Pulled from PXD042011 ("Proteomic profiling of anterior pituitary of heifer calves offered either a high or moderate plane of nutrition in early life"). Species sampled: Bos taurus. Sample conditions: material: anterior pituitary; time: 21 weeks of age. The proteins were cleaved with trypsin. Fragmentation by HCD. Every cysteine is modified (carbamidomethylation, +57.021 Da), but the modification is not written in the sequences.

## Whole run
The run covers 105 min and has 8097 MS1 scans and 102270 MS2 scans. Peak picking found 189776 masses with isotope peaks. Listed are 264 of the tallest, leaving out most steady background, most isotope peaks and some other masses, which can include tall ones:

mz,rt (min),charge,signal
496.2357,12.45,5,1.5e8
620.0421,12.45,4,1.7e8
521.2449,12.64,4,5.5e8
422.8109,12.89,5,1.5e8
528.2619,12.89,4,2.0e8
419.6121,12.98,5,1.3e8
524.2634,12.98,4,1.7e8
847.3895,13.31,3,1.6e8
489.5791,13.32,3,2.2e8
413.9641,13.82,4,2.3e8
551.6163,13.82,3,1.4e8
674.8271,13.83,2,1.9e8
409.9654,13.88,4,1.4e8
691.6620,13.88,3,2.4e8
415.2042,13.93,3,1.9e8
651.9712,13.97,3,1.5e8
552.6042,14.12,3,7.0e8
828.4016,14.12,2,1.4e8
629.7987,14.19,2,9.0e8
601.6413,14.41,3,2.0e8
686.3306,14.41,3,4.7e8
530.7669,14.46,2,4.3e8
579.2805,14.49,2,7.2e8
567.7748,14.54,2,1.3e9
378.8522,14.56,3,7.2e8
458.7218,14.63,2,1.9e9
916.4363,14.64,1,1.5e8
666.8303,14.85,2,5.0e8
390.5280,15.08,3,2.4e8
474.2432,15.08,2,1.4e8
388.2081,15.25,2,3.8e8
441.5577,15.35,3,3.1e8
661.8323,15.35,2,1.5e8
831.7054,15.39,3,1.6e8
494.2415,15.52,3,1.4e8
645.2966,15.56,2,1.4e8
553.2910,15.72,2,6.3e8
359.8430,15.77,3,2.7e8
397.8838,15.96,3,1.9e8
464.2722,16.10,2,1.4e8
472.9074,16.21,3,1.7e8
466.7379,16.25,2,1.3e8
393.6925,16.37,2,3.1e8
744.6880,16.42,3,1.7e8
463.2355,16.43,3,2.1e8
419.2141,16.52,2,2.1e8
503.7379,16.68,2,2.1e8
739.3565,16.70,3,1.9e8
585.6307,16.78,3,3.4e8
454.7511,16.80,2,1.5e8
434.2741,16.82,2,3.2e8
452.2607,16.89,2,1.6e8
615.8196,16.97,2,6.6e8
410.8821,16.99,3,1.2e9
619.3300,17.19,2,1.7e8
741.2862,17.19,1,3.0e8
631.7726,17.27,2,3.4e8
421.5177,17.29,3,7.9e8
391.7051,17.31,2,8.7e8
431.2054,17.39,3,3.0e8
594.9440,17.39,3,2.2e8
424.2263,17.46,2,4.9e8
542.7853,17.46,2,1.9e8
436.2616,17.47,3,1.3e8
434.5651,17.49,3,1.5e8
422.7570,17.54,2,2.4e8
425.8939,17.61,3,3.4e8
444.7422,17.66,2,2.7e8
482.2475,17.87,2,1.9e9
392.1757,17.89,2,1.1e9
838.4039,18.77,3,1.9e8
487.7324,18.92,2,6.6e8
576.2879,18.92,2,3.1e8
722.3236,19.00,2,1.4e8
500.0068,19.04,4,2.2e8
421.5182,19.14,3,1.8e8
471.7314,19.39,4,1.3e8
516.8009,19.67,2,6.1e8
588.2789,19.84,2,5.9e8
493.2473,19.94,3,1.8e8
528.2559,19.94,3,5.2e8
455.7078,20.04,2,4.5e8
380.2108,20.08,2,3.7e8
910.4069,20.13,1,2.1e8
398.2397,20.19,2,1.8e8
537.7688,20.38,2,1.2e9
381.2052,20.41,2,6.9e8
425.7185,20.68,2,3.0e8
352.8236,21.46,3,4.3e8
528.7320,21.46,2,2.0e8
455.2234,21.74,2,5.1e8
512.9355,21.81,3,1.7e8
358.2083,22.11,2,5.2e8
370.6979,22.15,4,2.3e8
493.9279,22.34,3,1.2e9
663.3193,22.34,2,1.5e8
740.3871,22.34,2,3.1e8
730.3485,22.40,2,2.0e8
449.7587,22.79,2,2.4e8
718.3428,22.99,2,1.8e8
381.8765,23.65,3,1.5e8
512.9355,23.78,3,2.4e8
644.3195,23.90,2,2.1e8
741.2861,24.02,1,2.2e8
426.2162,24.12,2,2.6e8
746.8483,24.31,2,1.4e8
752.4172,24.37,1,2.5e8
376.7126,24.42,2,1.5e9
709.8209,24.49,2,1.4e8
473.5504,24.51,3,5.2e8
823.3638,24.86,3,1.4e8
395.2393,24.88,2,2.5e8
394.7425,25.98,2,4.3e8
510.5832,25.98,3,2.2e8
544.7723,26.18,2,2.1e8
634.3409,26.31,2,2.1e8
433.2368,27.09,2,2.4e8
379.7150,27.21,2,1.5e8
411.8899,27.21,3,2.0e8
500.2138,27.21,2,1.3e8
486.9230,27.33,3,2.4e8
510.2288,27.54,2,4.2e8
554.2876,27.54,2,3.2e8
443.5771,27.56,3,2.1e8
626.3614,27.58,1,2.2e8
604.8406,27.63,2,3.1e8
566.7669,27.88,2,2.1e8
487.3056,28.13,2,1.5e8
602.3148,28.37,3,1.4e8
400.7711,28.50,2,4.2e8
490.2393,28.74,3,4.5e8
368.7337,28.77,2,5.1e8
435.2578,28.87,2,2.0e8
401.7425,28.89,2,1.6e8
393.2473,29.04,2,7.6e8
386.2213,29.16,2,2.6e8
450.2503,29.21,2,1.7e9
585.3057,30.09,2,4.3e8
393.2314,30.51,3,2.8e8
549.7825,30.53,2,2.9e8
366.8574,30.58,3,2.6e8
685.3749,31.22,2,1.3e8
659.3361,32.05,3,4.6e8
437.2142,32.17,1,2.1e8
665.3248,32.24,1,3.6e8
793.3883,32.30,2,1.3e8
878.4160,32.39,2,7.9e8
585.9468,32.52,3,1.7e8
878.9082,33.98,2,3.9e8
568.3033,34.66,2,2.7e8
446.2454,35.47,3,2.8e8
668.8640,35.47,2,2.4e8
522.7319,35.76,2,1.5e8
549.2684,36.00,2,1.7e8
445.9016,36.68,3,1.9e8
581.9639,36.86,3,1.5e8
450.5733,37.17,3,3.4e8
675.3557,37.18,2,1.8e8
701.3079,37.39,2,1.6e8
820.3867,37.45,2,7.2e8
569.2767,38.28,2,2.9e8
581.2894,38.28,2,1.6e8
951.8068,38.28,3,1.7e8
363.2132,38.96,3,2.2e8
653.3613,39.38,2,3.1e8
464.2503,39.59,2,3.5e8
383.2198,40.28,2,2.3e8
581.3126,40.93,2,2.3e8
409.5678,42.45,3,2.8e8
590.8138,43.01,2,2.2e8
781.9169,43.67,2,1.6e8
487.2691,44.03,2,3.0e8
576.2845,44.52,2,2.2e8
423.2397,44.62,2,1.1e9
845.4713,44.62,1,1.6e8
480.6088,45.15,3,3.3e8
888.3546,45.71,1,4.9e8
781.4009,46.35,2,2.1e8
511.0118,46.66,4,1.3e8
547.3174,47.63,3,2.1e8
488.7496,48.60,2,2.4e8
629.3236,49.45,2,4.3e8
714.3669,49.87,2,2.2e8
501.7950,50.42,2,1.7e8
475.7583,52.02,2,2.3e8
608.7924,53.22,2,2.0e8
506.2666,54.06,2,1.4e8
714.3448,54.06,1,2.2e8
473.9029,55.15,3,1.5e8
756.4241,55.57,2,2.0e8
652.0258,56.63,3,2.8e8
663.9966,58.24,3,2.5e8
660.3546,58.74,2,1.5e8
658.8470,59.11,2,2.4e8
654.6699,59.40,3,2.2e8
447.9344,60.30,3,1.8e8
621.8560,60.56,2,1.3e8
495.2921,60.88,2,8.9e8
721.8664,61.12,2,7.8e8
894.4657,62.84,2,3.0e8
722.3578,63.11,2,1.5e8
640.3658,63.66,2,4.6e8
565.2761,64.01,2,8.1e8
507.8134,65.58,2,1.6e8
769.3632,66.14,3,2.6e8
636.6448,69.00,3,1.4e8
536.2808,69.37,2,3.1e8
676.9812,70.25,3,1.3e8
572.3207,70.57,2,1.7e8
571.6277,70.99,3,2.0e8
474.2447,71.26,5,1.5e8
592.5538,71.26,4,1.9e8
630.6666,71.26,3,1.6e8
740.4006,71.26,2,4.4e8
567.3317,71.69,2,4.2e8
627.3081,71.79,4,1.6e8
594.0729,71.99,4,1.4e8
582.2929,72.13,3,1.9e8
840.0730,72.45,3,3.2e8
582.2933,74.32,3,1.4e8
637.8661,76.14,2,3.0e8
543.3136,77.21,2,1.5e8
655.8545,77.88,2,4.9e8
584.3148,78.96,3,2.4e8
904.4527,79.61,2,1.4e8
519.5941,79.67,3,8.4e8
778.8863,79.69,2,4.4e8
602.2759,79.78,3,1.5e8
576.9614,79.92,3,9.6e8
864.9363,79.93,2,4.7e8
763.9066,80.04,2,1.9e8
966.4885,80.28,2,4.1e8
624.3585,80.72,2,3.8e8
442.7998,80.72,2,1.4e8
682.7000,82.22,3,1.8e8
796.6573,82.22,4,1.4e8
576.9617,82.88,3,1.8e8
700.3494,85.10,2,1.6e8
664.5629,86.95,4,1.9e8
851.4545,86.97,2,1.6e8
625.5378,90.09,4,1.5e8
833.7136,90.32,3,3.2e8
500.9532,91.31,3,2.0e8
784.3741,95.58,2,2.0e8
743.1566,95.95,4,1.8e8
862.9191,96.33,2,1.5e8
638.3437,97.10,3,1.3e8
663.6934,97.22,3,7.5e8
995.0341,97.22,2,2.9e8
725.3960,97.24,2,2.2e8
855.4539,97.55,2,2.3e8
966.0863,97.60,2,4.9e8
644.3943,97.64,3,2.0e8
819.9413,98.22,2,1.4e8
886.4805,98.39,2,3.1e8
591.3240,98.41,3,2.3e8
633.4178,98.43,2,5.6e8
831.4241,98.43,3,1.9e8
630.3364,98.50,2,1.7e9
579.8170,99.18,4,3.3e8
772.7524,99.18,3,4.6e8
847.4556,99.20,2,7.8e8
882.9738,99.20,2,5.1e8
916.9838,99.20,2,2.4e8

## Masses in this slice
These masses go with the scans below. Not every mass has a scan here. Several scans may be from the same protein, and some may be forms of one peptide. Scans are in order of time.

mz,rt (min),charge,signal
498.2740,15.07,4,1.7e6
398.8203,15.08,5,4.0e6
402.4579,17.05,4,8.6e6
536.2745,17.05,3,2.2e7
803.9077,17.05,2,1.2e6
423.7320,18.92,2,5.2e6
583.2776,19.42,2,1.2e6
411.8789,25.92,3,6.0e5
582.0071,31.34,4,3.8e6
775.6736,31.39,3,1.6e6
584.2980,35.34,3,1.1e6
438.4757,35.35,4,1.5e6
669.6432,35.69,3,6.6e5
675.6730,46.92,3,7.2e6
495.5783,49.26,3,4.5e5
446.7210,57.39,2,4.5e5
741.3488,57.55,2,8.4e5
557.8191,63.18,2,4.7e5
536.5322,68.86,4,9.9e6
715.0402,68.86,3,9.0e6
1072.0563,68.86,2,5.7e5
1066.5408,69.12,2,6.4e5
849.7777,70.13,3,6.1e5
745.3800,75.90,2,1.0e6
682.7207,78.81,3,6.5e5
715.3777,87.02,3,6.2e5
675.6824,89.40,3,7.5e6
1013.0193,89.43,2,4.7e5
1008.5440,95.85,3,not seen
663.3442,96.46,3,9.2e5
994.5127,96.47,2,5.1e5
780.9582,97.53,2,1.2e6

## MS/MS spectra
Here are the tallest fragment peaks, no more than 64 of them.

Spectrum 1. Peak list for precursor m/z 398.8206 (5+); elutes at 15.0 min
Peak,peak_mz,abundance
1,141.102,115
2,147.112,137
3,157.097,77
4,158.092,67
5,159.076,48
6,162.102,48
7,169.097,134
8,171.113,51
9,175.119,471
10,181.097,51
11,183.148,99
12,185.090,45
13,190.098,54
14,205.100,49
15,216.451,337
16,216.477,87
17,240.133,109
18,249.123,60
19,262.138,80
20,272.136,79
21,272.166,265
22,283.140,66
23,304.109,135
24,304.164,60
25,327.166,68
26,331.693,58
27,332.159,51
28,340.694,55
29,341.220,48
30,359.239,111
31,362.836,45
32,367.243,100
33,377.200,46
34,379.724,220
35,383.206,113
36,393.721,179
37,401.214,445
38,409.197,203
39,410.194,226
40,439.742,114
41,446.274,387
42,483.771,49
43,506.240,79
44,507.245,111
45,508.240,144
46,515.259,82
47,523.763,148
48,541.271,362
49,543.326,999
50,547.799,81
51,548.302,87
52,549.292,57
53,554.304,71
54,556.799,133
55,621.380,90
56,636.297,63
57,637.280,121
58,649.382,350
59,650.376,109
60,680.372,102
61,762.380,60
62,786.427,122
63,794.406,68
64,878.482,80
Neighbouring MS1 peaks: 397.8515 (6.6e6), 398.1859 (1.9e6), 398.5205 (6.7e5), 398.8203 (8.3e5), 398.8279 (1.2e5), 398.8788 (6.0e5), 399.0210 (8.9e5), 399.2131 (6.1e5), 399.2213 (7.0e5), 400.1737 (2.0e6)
Peptide call: PIRPGQHPAASPTHPSAIR 99%
Peak labels:
internal PA-CO: 141.102
internal SP-CO: 157.097
y1-NH3: 158.092
internal AS: 159.076
internal PA: 169.097
y1: 175.119
a2: 183.148
internal SP: 185.090
internal PAA: 240.133
y5²⁺: 272.166
internal PGQ: 283.140
internal PAAS: 327.166
y6-H2O²⁺: 331.693
y6²⁺: 340.694
y3: 359.239
b3: 367.243
b7²⁺: 393.721
y8²⁺: 439.742
y4: 446.274
y5: 543.326
b11-H2O²⁺: 547.799
b11-H2O²⁺+i: 548.302
y11²⁺: 554.304
b11²⁺: 556.799
a6: 621.380
b6: 649.382
y6: 680.372
b7: 786.427
y8: 878.482

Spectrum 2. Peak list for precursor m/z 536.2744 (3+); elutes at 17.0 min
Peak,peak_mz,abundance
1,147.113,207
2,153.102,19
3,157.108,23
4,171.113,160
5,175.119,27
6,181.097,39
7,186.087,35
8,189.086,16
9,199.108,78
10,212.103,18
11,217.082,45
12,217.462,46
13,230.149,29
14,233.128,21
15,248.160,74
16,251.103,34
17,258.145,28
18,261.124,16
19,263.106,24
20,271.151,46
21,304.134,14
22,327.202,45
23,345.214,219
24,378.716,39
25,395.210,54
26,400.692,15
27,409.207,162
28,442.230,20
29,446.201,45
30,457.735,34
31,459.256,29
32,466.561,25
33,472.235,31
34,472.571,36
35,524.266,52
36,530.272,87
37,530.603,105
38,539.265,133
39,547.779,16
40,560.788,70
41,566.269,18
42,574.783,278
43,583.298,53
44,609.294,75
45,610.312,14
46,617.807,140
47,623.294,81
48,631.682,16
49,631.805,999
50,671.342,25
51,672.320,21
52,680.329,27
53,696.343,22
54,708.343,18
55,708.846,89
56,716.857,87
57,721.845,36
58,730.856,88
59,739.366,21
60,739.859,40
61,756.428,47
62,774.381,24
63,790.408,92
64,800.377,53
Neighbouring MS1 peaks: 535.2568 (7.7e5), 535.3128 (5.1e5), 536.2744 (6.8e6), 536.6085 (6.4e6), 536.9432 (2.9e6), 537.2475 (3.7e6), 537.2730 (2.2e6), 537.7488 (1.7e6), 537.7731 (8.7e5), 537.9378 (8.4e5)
Peptide call: RGGNRFEPYANPTK 99%
Peak labels:
y1: 147.113
internal PT-CO: 171.113
internal PT-H2O: 181.097
internal AN: 186.087
internal PT: 199.108
internal NP: 212.103
y2-H2O: 230.149
internal PY-CO: 233.128
y2: 248.160
internal PY: 261.124
b3: 271.151
y3-H2O: 327.202
y3: 345.214
b7-NH3²⁺: 400.692
b7²⁺: 409.207
y4-NH3: 442.230
internal PYAN: 446.201
b8²⁺: 457.735
y4: 459.256
b5-NH3: 524.266
prec-H2O³⁺: 530.272
prec-NH3³⁺: 530.603
b9²⁺: 539.265
b10-NH3²⁺: 566.269
b10²⁺: 574.783
b11-NH3²⁺: 623.294
b11²⁺: 631.805
b6-NH3: 671.342
b12²⁺: 680.329
y13-H2O²⁺: 716.857
b13-H2O²⁺: 721.845
b13²⁺: 730.856
y7: 790.408
b7-NH3: 800.377

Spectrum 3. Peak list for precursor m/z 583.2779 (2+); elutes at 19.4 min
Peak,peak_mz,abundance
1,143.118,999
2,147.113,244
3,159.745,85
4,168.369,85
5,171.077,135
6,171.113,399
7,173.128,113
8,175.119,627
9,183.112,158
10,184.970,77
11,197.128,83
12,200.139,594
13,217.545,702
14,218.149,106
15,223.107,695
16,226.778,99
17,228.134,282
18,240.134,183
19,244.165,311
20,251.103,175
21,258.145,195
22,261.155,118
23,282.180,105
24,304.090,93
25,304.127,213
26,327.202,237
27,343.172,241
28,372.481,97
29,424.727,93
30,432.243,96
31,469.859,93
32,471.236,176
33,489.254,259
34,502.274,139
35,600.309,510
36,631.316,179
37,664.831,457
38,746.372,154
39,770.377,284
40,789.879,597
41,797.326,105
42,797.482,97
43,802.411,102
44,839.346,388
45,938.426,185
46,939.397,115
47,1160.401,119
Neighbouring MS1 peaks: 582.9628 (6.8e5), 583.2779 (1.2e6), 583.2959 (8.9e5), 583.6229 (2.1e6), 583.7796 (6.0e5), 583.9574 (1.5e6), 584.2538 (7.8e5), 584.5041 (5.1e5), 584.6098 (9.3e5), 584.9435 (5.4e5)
Peptide call: NLVYDNADNK 90%
Peak labels:
y1: 147.113
a2: 200.139
b2: 228.134
y2: 261.155
b3: 327.202
y7: 839.346
y8: 938.426

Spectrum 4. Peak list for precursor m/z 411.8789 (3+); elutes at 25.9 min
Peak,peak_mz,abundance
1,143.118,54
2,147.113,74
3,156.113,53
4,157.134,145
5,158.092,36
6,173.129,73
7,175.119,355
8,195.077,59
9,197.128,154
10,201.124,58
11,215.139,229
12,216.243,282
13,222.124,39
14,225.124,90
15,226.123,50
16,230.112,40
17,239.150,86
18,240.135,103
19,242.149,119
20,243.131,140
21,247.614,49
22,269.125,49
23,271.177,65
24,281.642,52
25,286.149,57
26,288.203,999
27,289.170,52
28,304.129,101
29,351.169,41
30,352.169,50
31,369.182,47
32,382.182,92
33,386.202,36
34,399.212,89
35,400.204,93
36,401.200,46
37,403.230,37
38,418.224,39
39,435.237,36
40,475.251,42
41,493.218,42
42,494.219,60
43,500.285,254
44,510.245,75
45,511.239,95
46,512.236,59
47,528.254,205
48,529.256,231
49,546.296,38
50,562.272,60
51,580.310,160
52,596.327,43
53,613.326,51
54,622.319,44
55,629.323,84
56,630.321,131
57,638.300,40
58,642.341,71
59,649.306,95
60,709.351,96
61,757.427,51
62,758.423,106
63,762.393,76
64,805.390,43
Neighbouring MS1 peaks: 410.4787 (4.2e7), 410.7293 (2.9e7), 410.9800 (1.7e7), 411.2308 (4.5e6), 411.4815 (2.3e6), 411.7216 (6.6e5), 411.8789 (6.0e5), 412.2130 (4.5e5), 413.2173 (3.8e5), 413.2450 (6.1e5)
Peptide call: TQLELSSYHR 90%
Peak labels:
y1-NH3: 158.092
y1: 175.119
b2: 230.112
y4²⁺: 281.642
y4: 562.272
y5: 649.306
y6: 762.393

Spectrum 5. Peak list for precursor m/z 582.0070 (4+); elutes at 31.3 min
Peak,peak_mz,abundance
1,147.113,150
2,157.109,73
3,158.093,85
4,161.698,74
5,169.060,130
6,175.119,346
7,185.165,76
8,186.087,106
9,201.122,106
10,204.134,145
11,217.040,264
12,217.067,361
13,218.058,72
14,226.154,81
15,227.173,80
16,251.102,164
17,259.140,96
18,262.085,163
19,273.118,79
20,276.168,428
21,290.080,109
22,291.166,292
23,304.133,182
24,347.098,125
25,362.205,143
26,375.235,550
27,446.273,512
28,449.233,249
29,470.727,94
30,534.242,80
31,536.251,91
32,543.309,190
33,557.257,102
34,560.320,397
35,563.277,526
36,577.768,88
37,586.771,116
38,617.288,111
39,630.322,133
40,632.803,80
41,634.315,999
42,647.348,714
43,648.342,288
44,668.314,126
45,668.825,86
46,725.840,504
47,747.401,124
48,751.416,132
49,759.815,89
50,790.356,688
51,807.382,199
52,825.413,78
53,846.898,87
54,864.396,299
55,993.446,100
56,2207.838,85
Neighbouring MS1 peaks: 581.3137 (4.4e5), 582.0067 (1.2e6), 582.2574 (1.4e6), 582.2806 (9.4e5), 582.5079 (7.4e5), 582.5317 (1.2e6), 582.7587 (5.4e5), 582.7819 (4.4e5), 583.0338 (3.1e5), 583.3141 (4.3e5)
Peptide call: PKHEFSVDMTCEGCSNAVTR 99%
Peak labels:
y1-H2O: 157.109
y1-NH3: 158.093
y1: 175.119
internal NA: 186.087
internal VT: 201.122
internal GC: 218.058
b2: 226.154
y2-NH3: 259.140
internal TC: 262.085
internal SNA: 273.118
y2: 276.168
internal CE: 290.080
y3: 375.235
y4: 446.273
b8²⁺: 470.727
b9²⁺: 536.251
y5: 560.320
b10-H2O²⁺: 577.768
b10²⁺: 586.771
y6-NH3: 630.322
y6: 647.348
b13²⁺: 759.815
y7-NH3: 790.356
y7: 807.382
b7: 825.413
y8: 864.396
y9: 993.446
Apparently also in the isolation window: RHAEQERDELADEIANSASGK, charge 4, m/z 582.28; its peaks: y1 147.113, y2 204.134, y3 291.166, y4 362.205, y5 449.233, y6 563.277, y7 634.315, y8 747.401

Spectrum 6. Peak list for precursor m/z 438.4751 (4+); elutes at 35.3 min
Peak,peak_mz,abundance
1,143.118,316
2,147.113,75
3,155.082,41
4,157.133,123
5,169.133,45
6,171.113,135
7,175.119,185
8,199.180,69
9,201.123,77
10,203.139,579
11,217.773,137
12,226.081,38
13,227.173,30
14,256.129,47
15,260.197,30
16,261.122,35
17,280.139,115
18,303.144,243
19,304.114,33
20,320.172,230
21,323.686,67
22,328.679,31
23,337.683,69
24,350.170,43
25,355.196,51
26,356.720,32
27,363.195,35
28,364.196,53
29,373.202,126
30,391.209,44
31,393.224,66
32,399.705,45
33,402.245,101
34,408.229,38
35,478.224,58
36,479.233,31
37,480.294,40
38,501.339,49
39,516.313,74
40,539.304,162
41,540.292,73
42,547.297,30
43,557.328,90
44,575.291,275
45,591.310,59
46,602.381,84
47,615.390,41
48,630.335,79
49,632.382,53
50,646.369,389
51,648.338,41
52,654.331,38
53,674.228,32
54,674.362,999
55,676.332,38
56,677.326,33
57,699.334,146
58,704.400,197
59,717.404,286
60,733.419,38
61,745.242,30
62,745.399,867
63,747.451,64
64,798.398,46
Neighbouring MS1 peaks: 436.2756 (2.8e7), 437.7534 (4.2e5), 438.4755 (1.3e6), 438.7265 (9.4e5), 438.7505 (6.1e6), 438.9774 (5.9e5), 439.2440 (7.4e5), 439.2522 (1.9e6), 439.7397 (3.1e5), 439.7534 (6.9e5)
Peptide call: AAHIFNEGLVCHQVR 90%
Peak labels:
y1: 175.119
b3: 280.139
y5²⁺: 350.170
b4: 393.224
y6²⁺: 399.705
y3: 402.245
y4: 539.304
b5: 540.292
b6: 654.331
y5: 699.334
y6: 798.398

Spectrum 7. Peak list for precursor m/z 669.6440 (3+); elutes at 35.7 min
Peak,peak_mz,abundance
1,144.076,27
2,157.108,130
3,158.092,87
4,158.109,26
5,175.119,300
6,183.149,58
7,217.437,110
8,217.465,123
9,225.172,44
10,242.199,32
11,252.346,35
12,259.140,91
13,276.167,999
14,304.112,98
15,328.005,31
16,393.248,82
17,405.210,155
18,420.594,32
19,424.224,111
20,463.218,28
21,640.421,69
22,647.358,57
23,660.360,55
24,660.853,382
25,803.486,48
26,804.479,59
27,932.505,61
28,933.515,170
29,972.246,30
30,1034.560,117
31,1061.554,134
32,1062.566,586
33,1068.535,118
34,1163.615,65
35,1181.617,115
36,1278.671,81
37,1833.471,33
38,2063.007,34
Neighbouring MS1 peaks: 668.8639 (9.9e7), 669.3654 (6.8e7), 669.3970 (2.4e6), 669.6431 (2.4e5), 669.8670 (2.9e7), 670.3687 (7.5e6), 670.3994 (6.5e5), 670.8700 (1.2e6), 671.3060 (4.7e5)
Peptide call: no confident match

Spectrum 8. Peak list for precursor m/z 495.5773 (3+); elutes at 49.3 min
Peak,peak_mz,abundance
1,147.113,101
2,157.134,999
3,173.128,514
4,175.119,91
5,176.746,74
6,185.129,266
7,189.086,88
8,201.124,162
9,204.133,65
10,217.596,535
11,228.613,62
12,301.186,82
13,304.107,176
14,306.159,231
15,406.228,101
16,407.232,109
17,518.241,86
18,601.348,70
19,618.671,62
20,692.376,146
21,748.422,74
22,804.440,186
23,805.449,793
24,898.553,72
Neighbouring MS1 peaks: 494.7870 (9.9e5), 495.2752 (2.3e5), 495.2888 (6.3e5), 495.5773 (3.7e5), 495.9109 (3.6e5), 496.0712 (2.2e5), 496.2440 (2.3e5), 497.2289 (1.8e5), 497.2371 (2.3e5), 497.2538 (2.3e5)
Peptide call: SLSLGDSGHLPDMR 90%
Peak labels:
a2: 173.128
y1: 175.119
b2: 201.124
y2: 306.159
y4: 518.241

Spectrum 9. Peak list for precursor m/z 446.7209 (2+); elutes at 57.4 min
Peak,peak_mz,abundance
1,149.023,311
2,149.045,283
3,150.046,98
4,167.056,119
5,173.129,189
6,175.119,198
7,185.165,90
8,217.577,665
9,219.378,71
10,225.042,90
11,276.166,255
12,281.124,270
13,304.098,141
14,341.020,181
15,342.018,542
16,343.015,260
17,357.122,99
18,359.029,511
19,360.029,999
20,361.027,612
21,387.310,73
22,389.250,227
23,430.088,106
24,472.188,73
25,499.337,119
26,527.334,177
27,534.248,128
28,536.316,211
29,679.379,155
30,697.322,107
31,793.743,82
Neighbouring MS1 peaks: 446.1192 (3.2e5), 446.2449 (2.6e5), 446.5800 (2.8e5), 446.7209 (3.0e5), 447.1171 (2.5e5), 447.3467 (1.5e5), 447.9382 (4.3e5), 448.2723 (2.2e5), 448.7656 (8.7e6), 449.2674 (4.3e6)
Peptide call: [-17.0265]-QGGMFLTR 90%
Peak labels:
y1: 175.119
y2: 276.166
b4: 357.122
y3: 389.250
y4: 536.316

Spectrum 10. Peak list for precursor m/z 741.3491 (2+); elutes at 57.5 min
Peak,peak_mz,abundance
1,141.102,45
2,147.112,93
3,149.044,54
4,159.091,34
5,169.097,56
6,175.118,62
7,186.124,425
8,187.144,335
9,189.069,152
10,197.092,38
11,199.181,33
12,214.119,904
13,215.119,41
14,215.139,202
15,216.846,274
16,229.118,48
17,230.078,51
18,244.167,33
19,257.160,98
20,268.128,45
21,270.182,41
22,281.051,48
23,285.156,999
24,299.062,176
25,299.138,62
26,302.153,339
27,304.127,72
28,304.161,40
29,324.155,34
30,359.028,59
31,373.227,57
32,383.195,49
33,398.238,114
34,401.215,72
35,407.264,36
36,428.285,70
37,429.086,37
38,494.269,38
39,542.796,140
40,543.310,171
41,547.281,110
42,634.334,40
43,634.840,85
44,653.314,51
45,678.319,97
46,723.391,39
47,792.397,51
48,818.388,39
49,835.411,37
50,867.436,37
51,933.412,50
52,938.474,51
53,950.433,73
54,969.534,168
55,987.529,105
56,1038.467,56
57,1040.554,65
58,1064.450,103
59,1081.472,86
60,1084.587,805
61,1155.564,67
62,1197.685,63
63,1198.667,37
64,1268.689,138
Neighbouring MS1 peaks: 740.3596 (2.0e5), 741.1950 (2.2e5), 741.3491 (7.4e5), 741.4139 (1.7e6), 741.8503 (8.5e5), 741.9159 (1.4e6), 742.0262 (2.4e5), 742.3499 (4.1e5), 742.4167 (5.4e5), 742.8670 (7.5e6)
Peptide call: MGLVMDR[+0.9840]MGSVER 90%
Peak labels:
y1: 175.118
b2: 189.069
b3: 302.153
y2: 304.161
y5: 547.281
y6: 678.319
y7-NH3: 818.388
y7: 835.411
y8-NH3: 933.412
y8: 950.433
y9-NH3: 1064.450
y9: 1081.472

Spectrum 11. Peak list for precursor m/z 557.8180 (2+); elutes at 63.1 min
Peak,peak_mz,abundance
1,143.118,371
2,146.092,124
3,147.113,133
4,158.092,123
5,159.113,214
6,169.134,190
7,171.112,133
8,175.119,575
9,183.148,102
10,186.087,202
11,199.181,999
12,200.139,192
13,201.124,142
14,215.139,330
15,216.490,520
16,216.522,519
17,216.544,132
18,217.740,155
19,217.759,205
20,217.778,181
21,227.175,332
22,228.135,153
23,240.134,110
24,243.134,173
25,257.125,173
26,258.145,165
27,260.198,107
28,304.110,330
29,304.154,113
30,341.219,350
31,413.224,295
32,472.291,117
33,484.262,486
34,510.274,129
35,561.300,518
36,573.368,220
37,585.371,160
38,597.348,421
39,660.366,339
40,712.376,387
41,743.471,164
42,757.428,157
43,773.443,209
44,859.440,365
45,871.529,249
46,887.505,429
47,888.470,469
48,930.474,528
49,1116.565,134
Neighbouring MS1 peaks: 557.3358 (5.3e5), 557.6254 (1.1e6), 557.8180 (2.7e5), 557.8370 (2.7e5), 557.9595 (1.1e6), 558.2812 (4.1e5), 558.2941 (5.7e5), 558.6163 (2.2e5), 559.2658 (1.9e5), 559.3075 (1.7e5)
Peptide call: LLMGDLTPVR 99%
Peak labels:
y1-NH3: 158.092
y1: 175.119
a2: 199.181
b2: 227.175
y4: 472.291
y5: 585.371
y7: 757.428
y8: 888.470
Apparently also in the isolation window: AGQQGLSVAFDLATHR, charge 3, m/z 557.63; its peaks: b3 257.125, y3 413.224, y4 484.262, y5 597.348, y6 712.376, y7 859.440

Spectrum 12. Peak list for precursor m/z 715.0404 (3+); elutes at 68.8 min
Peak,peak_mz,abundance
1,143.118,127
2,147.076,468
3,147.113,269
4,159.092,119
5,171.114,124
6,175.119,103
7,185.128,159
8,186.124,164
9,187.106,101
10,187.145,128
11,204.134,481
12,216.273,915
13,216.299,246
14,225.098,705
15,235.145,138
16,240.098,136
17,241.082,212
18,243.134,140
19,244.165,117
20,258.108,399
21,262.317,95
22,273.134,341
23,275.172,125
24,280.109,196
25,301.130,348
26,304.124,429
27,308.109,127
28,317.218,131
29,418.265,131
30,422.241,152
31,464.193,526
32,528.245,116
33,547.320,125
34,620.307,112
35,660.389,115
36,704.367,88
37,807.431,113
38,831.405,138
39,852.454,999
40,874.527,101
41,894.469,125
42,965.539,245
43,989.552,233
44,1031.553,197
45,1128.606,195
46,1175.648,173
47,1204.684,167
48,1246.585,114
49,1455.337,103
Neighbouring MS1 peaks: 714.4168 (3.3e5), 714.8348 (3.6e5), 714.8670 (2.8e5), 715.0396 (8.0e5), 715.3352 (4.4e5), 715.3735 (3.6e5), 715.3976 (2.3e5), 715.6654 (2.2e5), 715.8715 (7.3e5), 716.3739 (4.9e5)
Peptide call: KVCINSEHSVDTLLETLGK 99%
Peak labels:
y1: 147.113
y2-H2O: 186.124
y2-NH3: 187.106
y2: 204.134
y3: 317.218
y4: 418.265
b9²⁺: 528.245
y6: 660.389
b7: 831.405
y8: 874.527
y9: 989.552
y11: 1175.648

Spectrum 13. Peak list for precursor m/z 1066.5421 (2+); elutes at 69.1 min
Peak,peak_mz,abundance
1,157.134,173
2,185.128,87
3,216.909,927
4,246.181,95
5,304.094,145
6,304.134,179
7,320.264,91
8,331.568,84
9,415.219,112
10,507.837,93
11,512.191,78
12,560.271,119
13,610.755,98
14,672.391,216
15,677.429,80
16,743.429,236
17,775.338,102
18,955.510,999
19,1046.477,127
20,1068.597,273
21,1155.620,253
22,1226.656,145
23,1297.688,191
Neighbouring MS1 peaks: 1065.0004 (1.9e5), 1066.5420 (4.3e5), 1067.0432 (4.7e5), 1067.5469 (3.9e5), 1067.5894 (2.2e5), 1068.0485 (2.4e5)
Peptide call: AIETYQEAASLPDAPTDLVK 99%
Peak labels:
a2: 157.134
b2: 185.128
y2: 246.181
b4: 415.219
b5-H2O: 560.271
y6: 672.391
y7: 743.429
y9: 955.510
b10-H2O: 1046.477
y10: 1068.597
y11: 1155.620
y12: 1226.656
y13: 1297.688

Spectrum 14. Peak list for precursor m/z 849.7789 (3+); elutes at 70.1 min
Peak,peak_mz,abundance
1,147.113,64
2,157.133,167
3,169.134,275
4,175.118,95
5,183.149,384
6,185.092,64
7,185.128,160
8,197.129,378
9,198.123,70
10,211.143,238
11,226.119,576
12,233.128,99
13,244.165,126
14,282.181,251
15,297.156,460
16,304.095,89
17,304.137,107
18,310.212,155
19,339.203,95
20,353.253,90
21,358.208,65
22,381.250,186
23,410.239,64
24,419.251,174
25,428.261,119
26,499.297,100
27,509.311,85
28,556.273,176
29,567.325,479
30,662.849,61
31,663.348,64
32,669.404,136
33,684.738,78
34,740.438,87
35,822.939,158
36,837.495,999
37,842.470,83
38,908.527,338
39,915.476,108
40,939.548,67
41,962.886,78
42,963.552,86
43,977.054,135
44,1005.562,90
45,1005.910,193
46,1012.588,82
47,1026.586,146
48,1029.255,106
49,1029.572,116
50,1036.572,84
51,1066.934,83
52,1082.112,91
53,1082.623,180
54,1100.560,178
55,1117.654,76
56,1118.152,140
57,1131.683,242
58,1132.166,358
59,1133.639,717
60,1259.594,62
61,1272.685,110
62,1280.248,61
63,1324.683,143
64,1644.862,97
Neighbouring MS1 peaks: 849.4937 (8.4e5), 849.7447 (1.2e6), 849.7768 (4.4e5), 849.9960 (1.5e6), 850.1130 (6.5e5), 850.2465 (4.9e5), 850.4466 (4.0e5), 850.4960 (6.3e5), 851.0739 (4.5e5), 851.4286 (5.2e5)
Peptide call: ALYPSSVGQPFQGPYLEINKNPK 90%
Peak labels:
y1: 147.113
a2: 157.133
b2: 185.128
y2: 244.165
y3: 358.208
y14²⁺: 822.939
y7: 842.470
y16²⁺: 915.476
y20²⁺: 1100.560
y11: 1272.685
y14: 1644.862

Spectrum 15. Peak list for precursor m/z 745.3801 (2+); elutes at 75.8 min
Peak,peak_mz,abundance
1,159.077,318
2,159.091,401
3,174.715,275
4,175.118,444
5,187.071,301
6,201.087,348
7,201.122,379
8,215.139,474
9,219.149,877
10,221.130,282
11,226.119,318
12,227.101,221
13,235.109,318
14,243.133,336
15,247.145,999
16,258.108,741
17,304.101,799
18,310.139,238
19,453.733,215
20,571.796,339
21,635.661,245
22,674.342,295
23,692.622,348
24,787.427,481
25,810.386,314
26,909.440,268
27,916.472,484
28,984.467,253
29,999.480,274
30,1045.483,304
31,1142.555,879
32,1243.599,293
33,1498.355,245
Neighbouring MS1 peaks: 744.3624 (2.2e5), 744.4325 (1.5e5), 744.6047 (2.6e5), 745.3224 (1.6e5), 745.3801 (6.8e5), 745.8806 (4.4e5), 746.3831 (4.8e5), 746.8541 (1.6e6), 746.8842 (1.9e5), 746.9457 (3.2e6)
Peptide call: VFTPEELEAEIGR 99%
Peak labels:
y1: 175.118
a2: 219.149
b2: 247.145
y10²⁺: 571.796
y6: 674.342
y7: 787.427
y8: 916.472
y10: 1142.555
y11: 1243.599

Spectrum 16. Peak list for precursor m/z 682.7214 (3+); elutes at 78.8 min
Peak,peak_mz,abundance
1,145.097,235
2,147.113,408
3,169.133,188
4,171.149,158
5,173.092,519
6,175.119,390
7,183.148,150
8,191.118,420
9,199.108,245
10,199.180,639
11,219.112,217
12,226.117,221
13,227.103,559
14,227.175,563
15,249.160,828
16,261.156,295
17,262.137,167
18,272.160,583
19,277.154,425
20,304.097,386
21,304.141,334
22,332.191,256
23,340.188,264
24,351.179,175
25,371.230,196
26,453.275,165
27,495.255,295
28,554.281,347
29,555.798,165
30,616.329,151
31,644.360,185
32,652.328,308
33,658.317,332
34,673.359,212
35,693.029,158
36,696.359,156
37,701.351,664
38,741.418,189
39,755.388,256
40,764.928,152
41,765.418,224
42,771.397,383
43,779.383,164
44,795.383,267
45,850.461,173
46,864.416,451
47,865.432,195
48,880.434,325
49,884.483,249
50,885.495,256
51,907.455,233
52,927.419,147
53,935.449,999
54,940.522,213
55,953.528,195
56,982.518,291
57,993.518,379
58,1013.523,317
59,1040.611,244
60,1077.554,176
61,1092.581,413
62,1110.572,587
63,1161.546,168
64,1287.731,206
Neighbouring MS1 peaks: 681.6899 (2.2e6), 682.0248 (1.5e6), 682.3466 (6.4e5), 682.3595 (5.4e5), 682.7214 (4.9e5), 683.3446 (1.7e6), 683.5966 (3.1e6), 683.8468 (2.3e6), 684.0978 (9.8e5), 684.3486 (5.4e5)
Peptide call: YLAGLGALPLHAQPLVGAER 90%
Peak labels:
y1: 175.119
a2: 249.160
b2: 277.154
y6: 644.360
y7: 741.418
y15²⁺: 764.928
y18²⁺: 885.495
y9: 940.522
y10: 1077.554
y12: 1287.731
Apparently also in the isolation window: RHPYFYAPELLYYANK, charge 3, m/z 682.35; its peaks: y1 147.113, y2 261.156, y3 332.191, y4 495.255, b4 554.281, y5 658.317, b5 701.351, y6 771.397, b6 864.416, y7 884.483, b7 935.449, y8 1013.523, y9 1110.572, b9 1161.546

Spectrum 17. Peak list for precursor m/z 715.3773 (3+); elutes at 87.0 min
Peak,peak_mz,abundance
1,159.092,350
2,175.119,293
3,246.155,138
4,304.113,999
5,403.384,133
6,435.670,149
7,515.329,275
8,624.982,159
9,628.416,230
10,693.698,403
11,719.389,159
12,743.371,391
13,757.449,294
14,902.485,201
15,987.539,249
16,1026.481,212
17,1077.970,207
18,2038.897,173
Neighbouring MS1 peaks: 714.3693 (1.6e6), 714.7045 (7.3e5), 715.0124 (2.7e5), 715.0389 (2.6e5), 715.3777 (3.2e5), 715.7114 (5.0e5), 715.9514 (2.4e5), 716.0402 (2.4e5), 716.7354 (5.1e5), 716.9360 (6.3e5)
Peptide call: RQLEESVDSLTEELVQLR 90%
Peak labels:
y1: 175.119
y4: 515.329
y5: 628.416
b6: 743.371
y6: 757.449
y8: 987.539
b9-H2O: 1026.481

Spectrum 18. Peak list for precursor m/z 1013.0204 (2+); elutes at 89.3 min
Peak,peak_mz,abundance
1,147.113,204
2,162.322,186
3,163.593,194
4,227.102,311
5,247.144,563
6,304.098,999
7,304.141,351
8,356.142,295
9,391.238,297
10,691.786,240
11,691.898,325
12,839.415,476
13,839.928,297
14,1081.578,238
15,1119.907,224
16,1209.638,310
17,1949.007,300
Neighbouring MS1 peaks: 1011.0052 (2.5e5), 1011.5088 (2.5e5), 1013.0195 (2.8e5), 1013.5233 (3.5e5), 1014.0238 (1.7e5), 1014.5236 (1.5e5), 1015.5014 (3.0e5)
Peptide call: VFTPEELEAEIGRYPFK 90%
Peak labels:
y1: 147.113
b2: 247.144
y3: 391.238
y14²⁺: 839.415
y10: 1209.638

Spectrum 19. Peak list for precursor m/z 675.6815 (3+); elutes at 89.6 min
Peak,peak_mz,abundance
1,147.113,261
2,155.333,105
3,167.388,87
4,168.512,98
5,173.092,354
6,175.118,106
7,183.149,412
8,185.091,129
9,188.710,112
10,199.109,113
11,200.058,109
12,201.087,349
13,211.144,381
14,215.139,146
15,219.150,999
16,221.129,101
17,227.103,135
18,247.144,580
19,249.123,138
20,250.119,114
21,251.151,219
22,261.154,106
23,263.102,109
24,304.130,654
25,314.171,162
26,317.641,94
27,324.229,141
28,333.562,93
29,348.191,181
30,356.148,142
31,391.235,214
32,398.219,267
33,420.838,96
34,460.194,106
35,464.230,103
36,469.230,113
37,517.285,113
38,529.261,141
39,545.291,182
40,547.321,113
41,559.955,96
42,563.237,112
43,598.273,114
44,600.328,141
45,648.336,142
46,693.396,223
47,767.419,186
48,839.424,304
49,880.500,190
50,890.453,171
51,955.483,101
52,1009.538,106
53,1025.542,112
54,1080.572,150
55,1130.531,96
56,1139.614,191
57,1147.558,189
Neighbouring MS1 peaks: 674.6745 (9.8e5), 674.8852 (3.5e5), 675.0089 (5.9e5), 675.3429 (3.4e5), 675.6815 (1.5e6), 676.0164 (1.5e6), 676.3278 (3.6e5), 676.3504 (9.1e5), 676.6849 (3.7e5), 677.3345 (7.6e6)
The same neutral mass as scan 18, at another charge and at about the same time. Shared peaks include that scan's b2, y1, y3 and y14²⁺.
Peptide call: VFTPEELEAEIGRYPFK 99%
Peak labels:
y1: 147.113
a2: 219.150
b2: 247.144
internal LEA: 314.171
b3: 348.191
internal PEE: 356.148
y3: 391.235
internal PEEL: 469.230
y14³⁺: 559.955
internal PEELE: 598.273
y6: 767.419
y14²⁺: 839.424
y7: 880.500
y8: 1009.538
y9: 1080.572

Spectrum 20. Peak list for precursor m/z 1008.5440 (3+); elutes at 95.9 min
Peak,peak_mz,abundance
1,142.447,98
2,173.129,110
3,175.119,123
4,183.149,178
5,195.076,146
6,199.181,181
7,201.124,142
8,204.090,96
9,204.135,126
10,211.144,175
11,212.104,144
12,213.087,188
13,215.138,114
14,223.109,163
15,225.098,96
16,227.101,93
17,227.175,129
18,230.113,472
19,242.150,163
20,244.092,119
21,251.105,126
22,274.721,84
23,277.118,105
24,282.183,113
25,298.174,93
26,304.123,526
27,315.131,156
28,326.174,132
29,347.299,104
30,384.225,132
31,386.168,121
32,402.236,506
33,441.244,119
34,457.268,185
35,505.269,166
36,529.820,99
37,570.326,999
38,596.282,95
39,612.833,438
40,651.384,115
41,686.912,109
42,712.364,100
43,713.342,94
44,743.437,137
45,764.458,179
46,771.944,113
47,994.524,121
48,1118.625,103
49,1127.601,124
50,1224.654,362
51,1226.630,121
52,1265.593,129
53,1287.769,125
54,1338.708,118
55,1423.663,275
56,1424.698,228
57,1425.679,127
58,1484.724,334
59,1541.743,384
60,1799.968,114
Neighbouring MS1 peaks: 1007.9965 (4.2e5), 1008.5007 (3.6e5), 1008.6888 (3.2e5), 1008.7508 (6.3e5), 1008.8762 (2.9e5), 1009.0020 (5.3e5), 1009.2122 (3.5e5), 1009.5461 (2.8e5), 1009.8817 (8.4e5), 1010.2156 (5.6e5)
Peptide call: DAGAAPGSLLQHVVLLEQPPTQTPLVTDR 90%
Peak labels:
y1: 175.119
b3: 244.092
b4: 315.131
b5: 386.168
y11²⁺: 612.833
b16²⁺: 771.944
y10: 1127.601
y11: 1224.654
b18: 1799.968

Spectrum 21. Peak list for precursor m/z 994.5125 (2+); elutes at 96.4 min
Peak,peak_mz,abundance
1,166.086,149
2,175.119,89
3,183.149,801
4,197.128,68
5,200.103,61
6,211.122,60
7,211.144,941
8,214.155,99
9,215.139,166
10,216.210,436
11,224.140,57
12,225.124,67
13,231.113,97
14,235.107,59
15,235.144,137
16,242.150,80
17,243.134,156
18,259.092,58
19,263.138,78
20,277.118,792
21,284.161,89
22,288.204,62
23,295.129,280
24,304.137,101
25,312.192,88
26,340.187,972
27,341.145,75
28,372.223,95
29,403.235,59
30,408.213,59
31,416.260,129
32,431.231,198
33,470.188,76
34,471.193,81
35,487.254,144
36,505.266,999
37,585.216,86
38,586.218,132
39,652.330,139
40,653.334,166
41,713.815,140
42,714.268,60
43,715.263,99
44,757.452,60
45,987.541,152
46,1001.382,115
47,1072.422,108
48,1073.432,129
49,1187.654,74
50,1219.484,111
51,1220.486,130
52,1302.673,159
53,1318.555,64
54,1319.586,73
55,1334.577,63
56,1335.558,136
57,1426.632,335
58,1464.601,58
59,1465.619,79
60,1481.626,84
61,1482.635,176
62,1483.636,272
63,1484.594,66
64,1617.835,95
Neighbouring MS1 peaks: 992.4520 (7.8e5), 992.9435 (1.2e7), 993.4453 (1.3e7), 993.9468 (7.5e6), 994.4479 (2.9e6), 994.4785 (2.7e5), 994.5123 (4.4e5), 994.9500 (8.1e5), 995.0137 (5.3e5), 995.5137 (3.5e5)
Against scan 17, this peptide measures about 156.10 Da lighter. Shared peaks include that scan's y1, y6 and y8.
Peptide call: QLEESVDSLTEELVQLR 90%
Peak labels:
y1: 175.119
a2: 214.155
b2-H2O: 224.140
b2-NH3: 225.124
b2: 242.150
y2: 288.204
y3: 416.260
y6: 757.452
y8: 987.541
y10: 1187.654
y11: 1302.673
y14: 1617.835

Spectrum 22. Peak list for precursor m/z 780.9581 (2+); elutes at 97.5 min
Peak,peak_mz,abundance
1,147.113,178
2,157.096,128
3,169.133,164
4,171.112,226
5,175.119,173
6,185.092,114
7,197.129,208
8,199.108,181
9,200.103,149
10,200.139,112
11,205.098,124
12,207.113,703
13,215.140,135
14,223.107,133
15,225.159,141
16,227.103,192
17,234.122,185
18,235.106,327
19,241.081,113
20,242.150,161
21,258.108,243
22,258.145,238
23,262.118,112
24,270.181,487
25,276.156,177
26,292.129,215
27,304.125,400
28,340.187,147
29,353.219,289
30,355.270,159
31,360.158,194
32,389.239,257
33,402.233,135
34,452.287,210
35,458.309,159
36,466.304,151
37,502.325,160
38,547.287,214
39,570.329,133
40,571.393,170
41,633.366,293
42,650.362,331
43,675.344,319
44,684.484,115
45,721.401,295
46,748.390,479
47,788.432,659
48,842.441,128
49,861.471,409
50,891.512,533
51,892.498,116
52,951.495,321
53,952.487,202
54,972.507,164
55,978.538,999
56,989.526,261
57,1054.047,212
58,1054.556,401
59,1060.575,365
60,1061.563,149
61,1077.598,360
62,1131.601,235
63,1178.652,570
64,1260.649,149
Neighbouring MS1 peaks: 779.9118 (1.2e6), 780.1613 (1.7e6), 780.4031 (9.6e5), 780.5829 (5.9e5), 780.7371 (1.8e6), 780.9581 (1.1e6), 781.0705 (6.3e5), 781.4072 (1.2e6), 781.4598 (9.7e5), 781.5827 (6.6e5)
Peptide call: IGVITVSGLAGFISAR 99%
Peak labels:
b2: 171.112
y1: 175.119
internal GLA: 242.150
internal SGL: 258.145
b3: 270.181
b5-H2O: 466.304
y6: 650.362
y7: 721.401
y9: 891.512
y10: 978.538
y11-NH3: 1060.575
y11: 1077.598
y12: 1178.652

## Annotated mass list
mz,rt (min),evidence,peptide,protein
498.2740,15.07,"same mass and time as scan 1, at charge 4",PIRPGQHPAASPTHPSAIR,KIF5B
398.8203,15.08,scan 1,PIRPGQHPAASPTHPSAIR,KIF5B
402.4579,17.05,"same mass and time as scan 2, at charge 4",RGGNRFEPYANPTK,HNRNPM
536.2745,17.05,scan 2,RGGNRFEPYANPTK,HNRNPM
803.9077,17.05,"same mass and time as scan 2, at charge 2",RGGNRFEPYANPTK,HNRNPM
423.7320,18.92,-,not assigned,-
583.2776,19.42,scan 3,NLVYDNADNK,PKP3
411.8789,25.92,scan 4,TQLELSSYHR,TTC9C
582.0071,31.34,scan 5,PKHEFSVDMTCEGCSNAVTR,ATOX1
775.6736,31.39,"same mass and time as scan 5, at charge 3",PKHEFSVDMTCEGCSNAVTR,ATOX1
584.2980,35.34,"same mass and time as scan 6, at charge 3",AAHIFNEGLVCHQVR,MYO1B
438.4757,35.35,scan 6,AAHIFNEGLVCHQVR,MYO1B
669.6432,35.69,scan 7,not assigned,-
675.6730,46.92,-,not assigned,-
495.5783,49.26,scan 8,SLSLGDSGHLPDMR,PKP3
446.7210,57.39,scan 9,[-17.0265]-QGGMFLTR,HSPA13
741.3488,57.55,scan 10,MGLVMDR[+0.9840]MGSVER,HNRNPM
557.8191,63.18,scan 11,LLMGDLTPVR,ABCF3
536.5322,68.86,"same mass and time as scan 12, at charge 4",KVCINSEHSVDTLLETLGK,ATOX1
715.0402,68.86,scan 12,KVCINSEHSVDTLLETLGK,ATOX1
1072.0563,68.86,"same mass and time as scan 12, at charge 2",KVCINSEHSVDTLLETLGK,ATOX1
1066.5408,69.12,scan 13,AIETYQEAASLPDAPTDLVK,ASPH
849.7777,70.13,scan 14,ALYPSSVGQPFQGPYLEINKNPK,MYO1B
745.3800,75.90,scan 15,VFTPEELEAEIGR,HSPA13
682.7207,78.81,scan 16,YLAGLGALPLHAQPLVGAER,HDAC4
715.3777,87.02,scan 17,RQLEESVDSLTEELVQLR,KIF5B
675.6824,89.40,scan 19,VFTPEELEAEIGRYPFK,HSPA13
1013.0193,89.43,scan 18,VFTPEELEAEIGRYPFK,HSPA13
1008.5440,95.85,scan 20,DAGAAPGSLLQHVVLLEQPPTQTPLVTDR,HDAC4
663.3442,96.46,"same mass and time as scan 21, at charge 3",QLEESVDSLTEELVQLR,KIF5B
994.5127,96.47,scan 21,QLEESVDSLTEELVQLR,KIF5B
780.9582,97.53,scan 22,IGVITVSGLAGFISAR,APOL

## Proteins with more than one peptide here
- Scans 1, 17 and 21: 3 peptides of Kinesin-like protein (KIF5B, A0A3Q1MXL6). These scans cover residues 685-702 and 950-968 of its 990 residues.
- Scans 2 and 10: 2 peptides of Heterogeneous nuclear ribonucleoprotein M (HNRNPM, A0A3Q1MJD5). These scans cover residues 56-69 and 437-449 of its 730 residues.
- Scans 3 and 8: 2 peptides of Plakophilin-3 (PKP3, Q08DQ0). These scans cover residues 282-295 and 384-393 of its 793 residues.
- Scans 5 and 12: 2 peptides of Copper transport protein ATOX1 (ATOX1, Q3T0E0). These scans cover residues 2-21 and 39-57 of its 68 residues.
- Scans 6 and 14: 2 peptides of Myosin IB (MYO1B, A0ABI0NT79). These scans cover residues 674-688 and 966-988 of its 1149 residues.
- Scans 9, 15, 18 and 19: 3 peptides of Heat shock 70 kDa protein 13 (HSPA13, Q2TBX4). These scans cover residues 106-122 and 239-246 of its 471 residues.
- Scans 16 and 20: 2 peptides of Histone deacetylase (HDAC4, A0A3Q1LWE9). These scans cover residues 378-426 of its 1090 residues.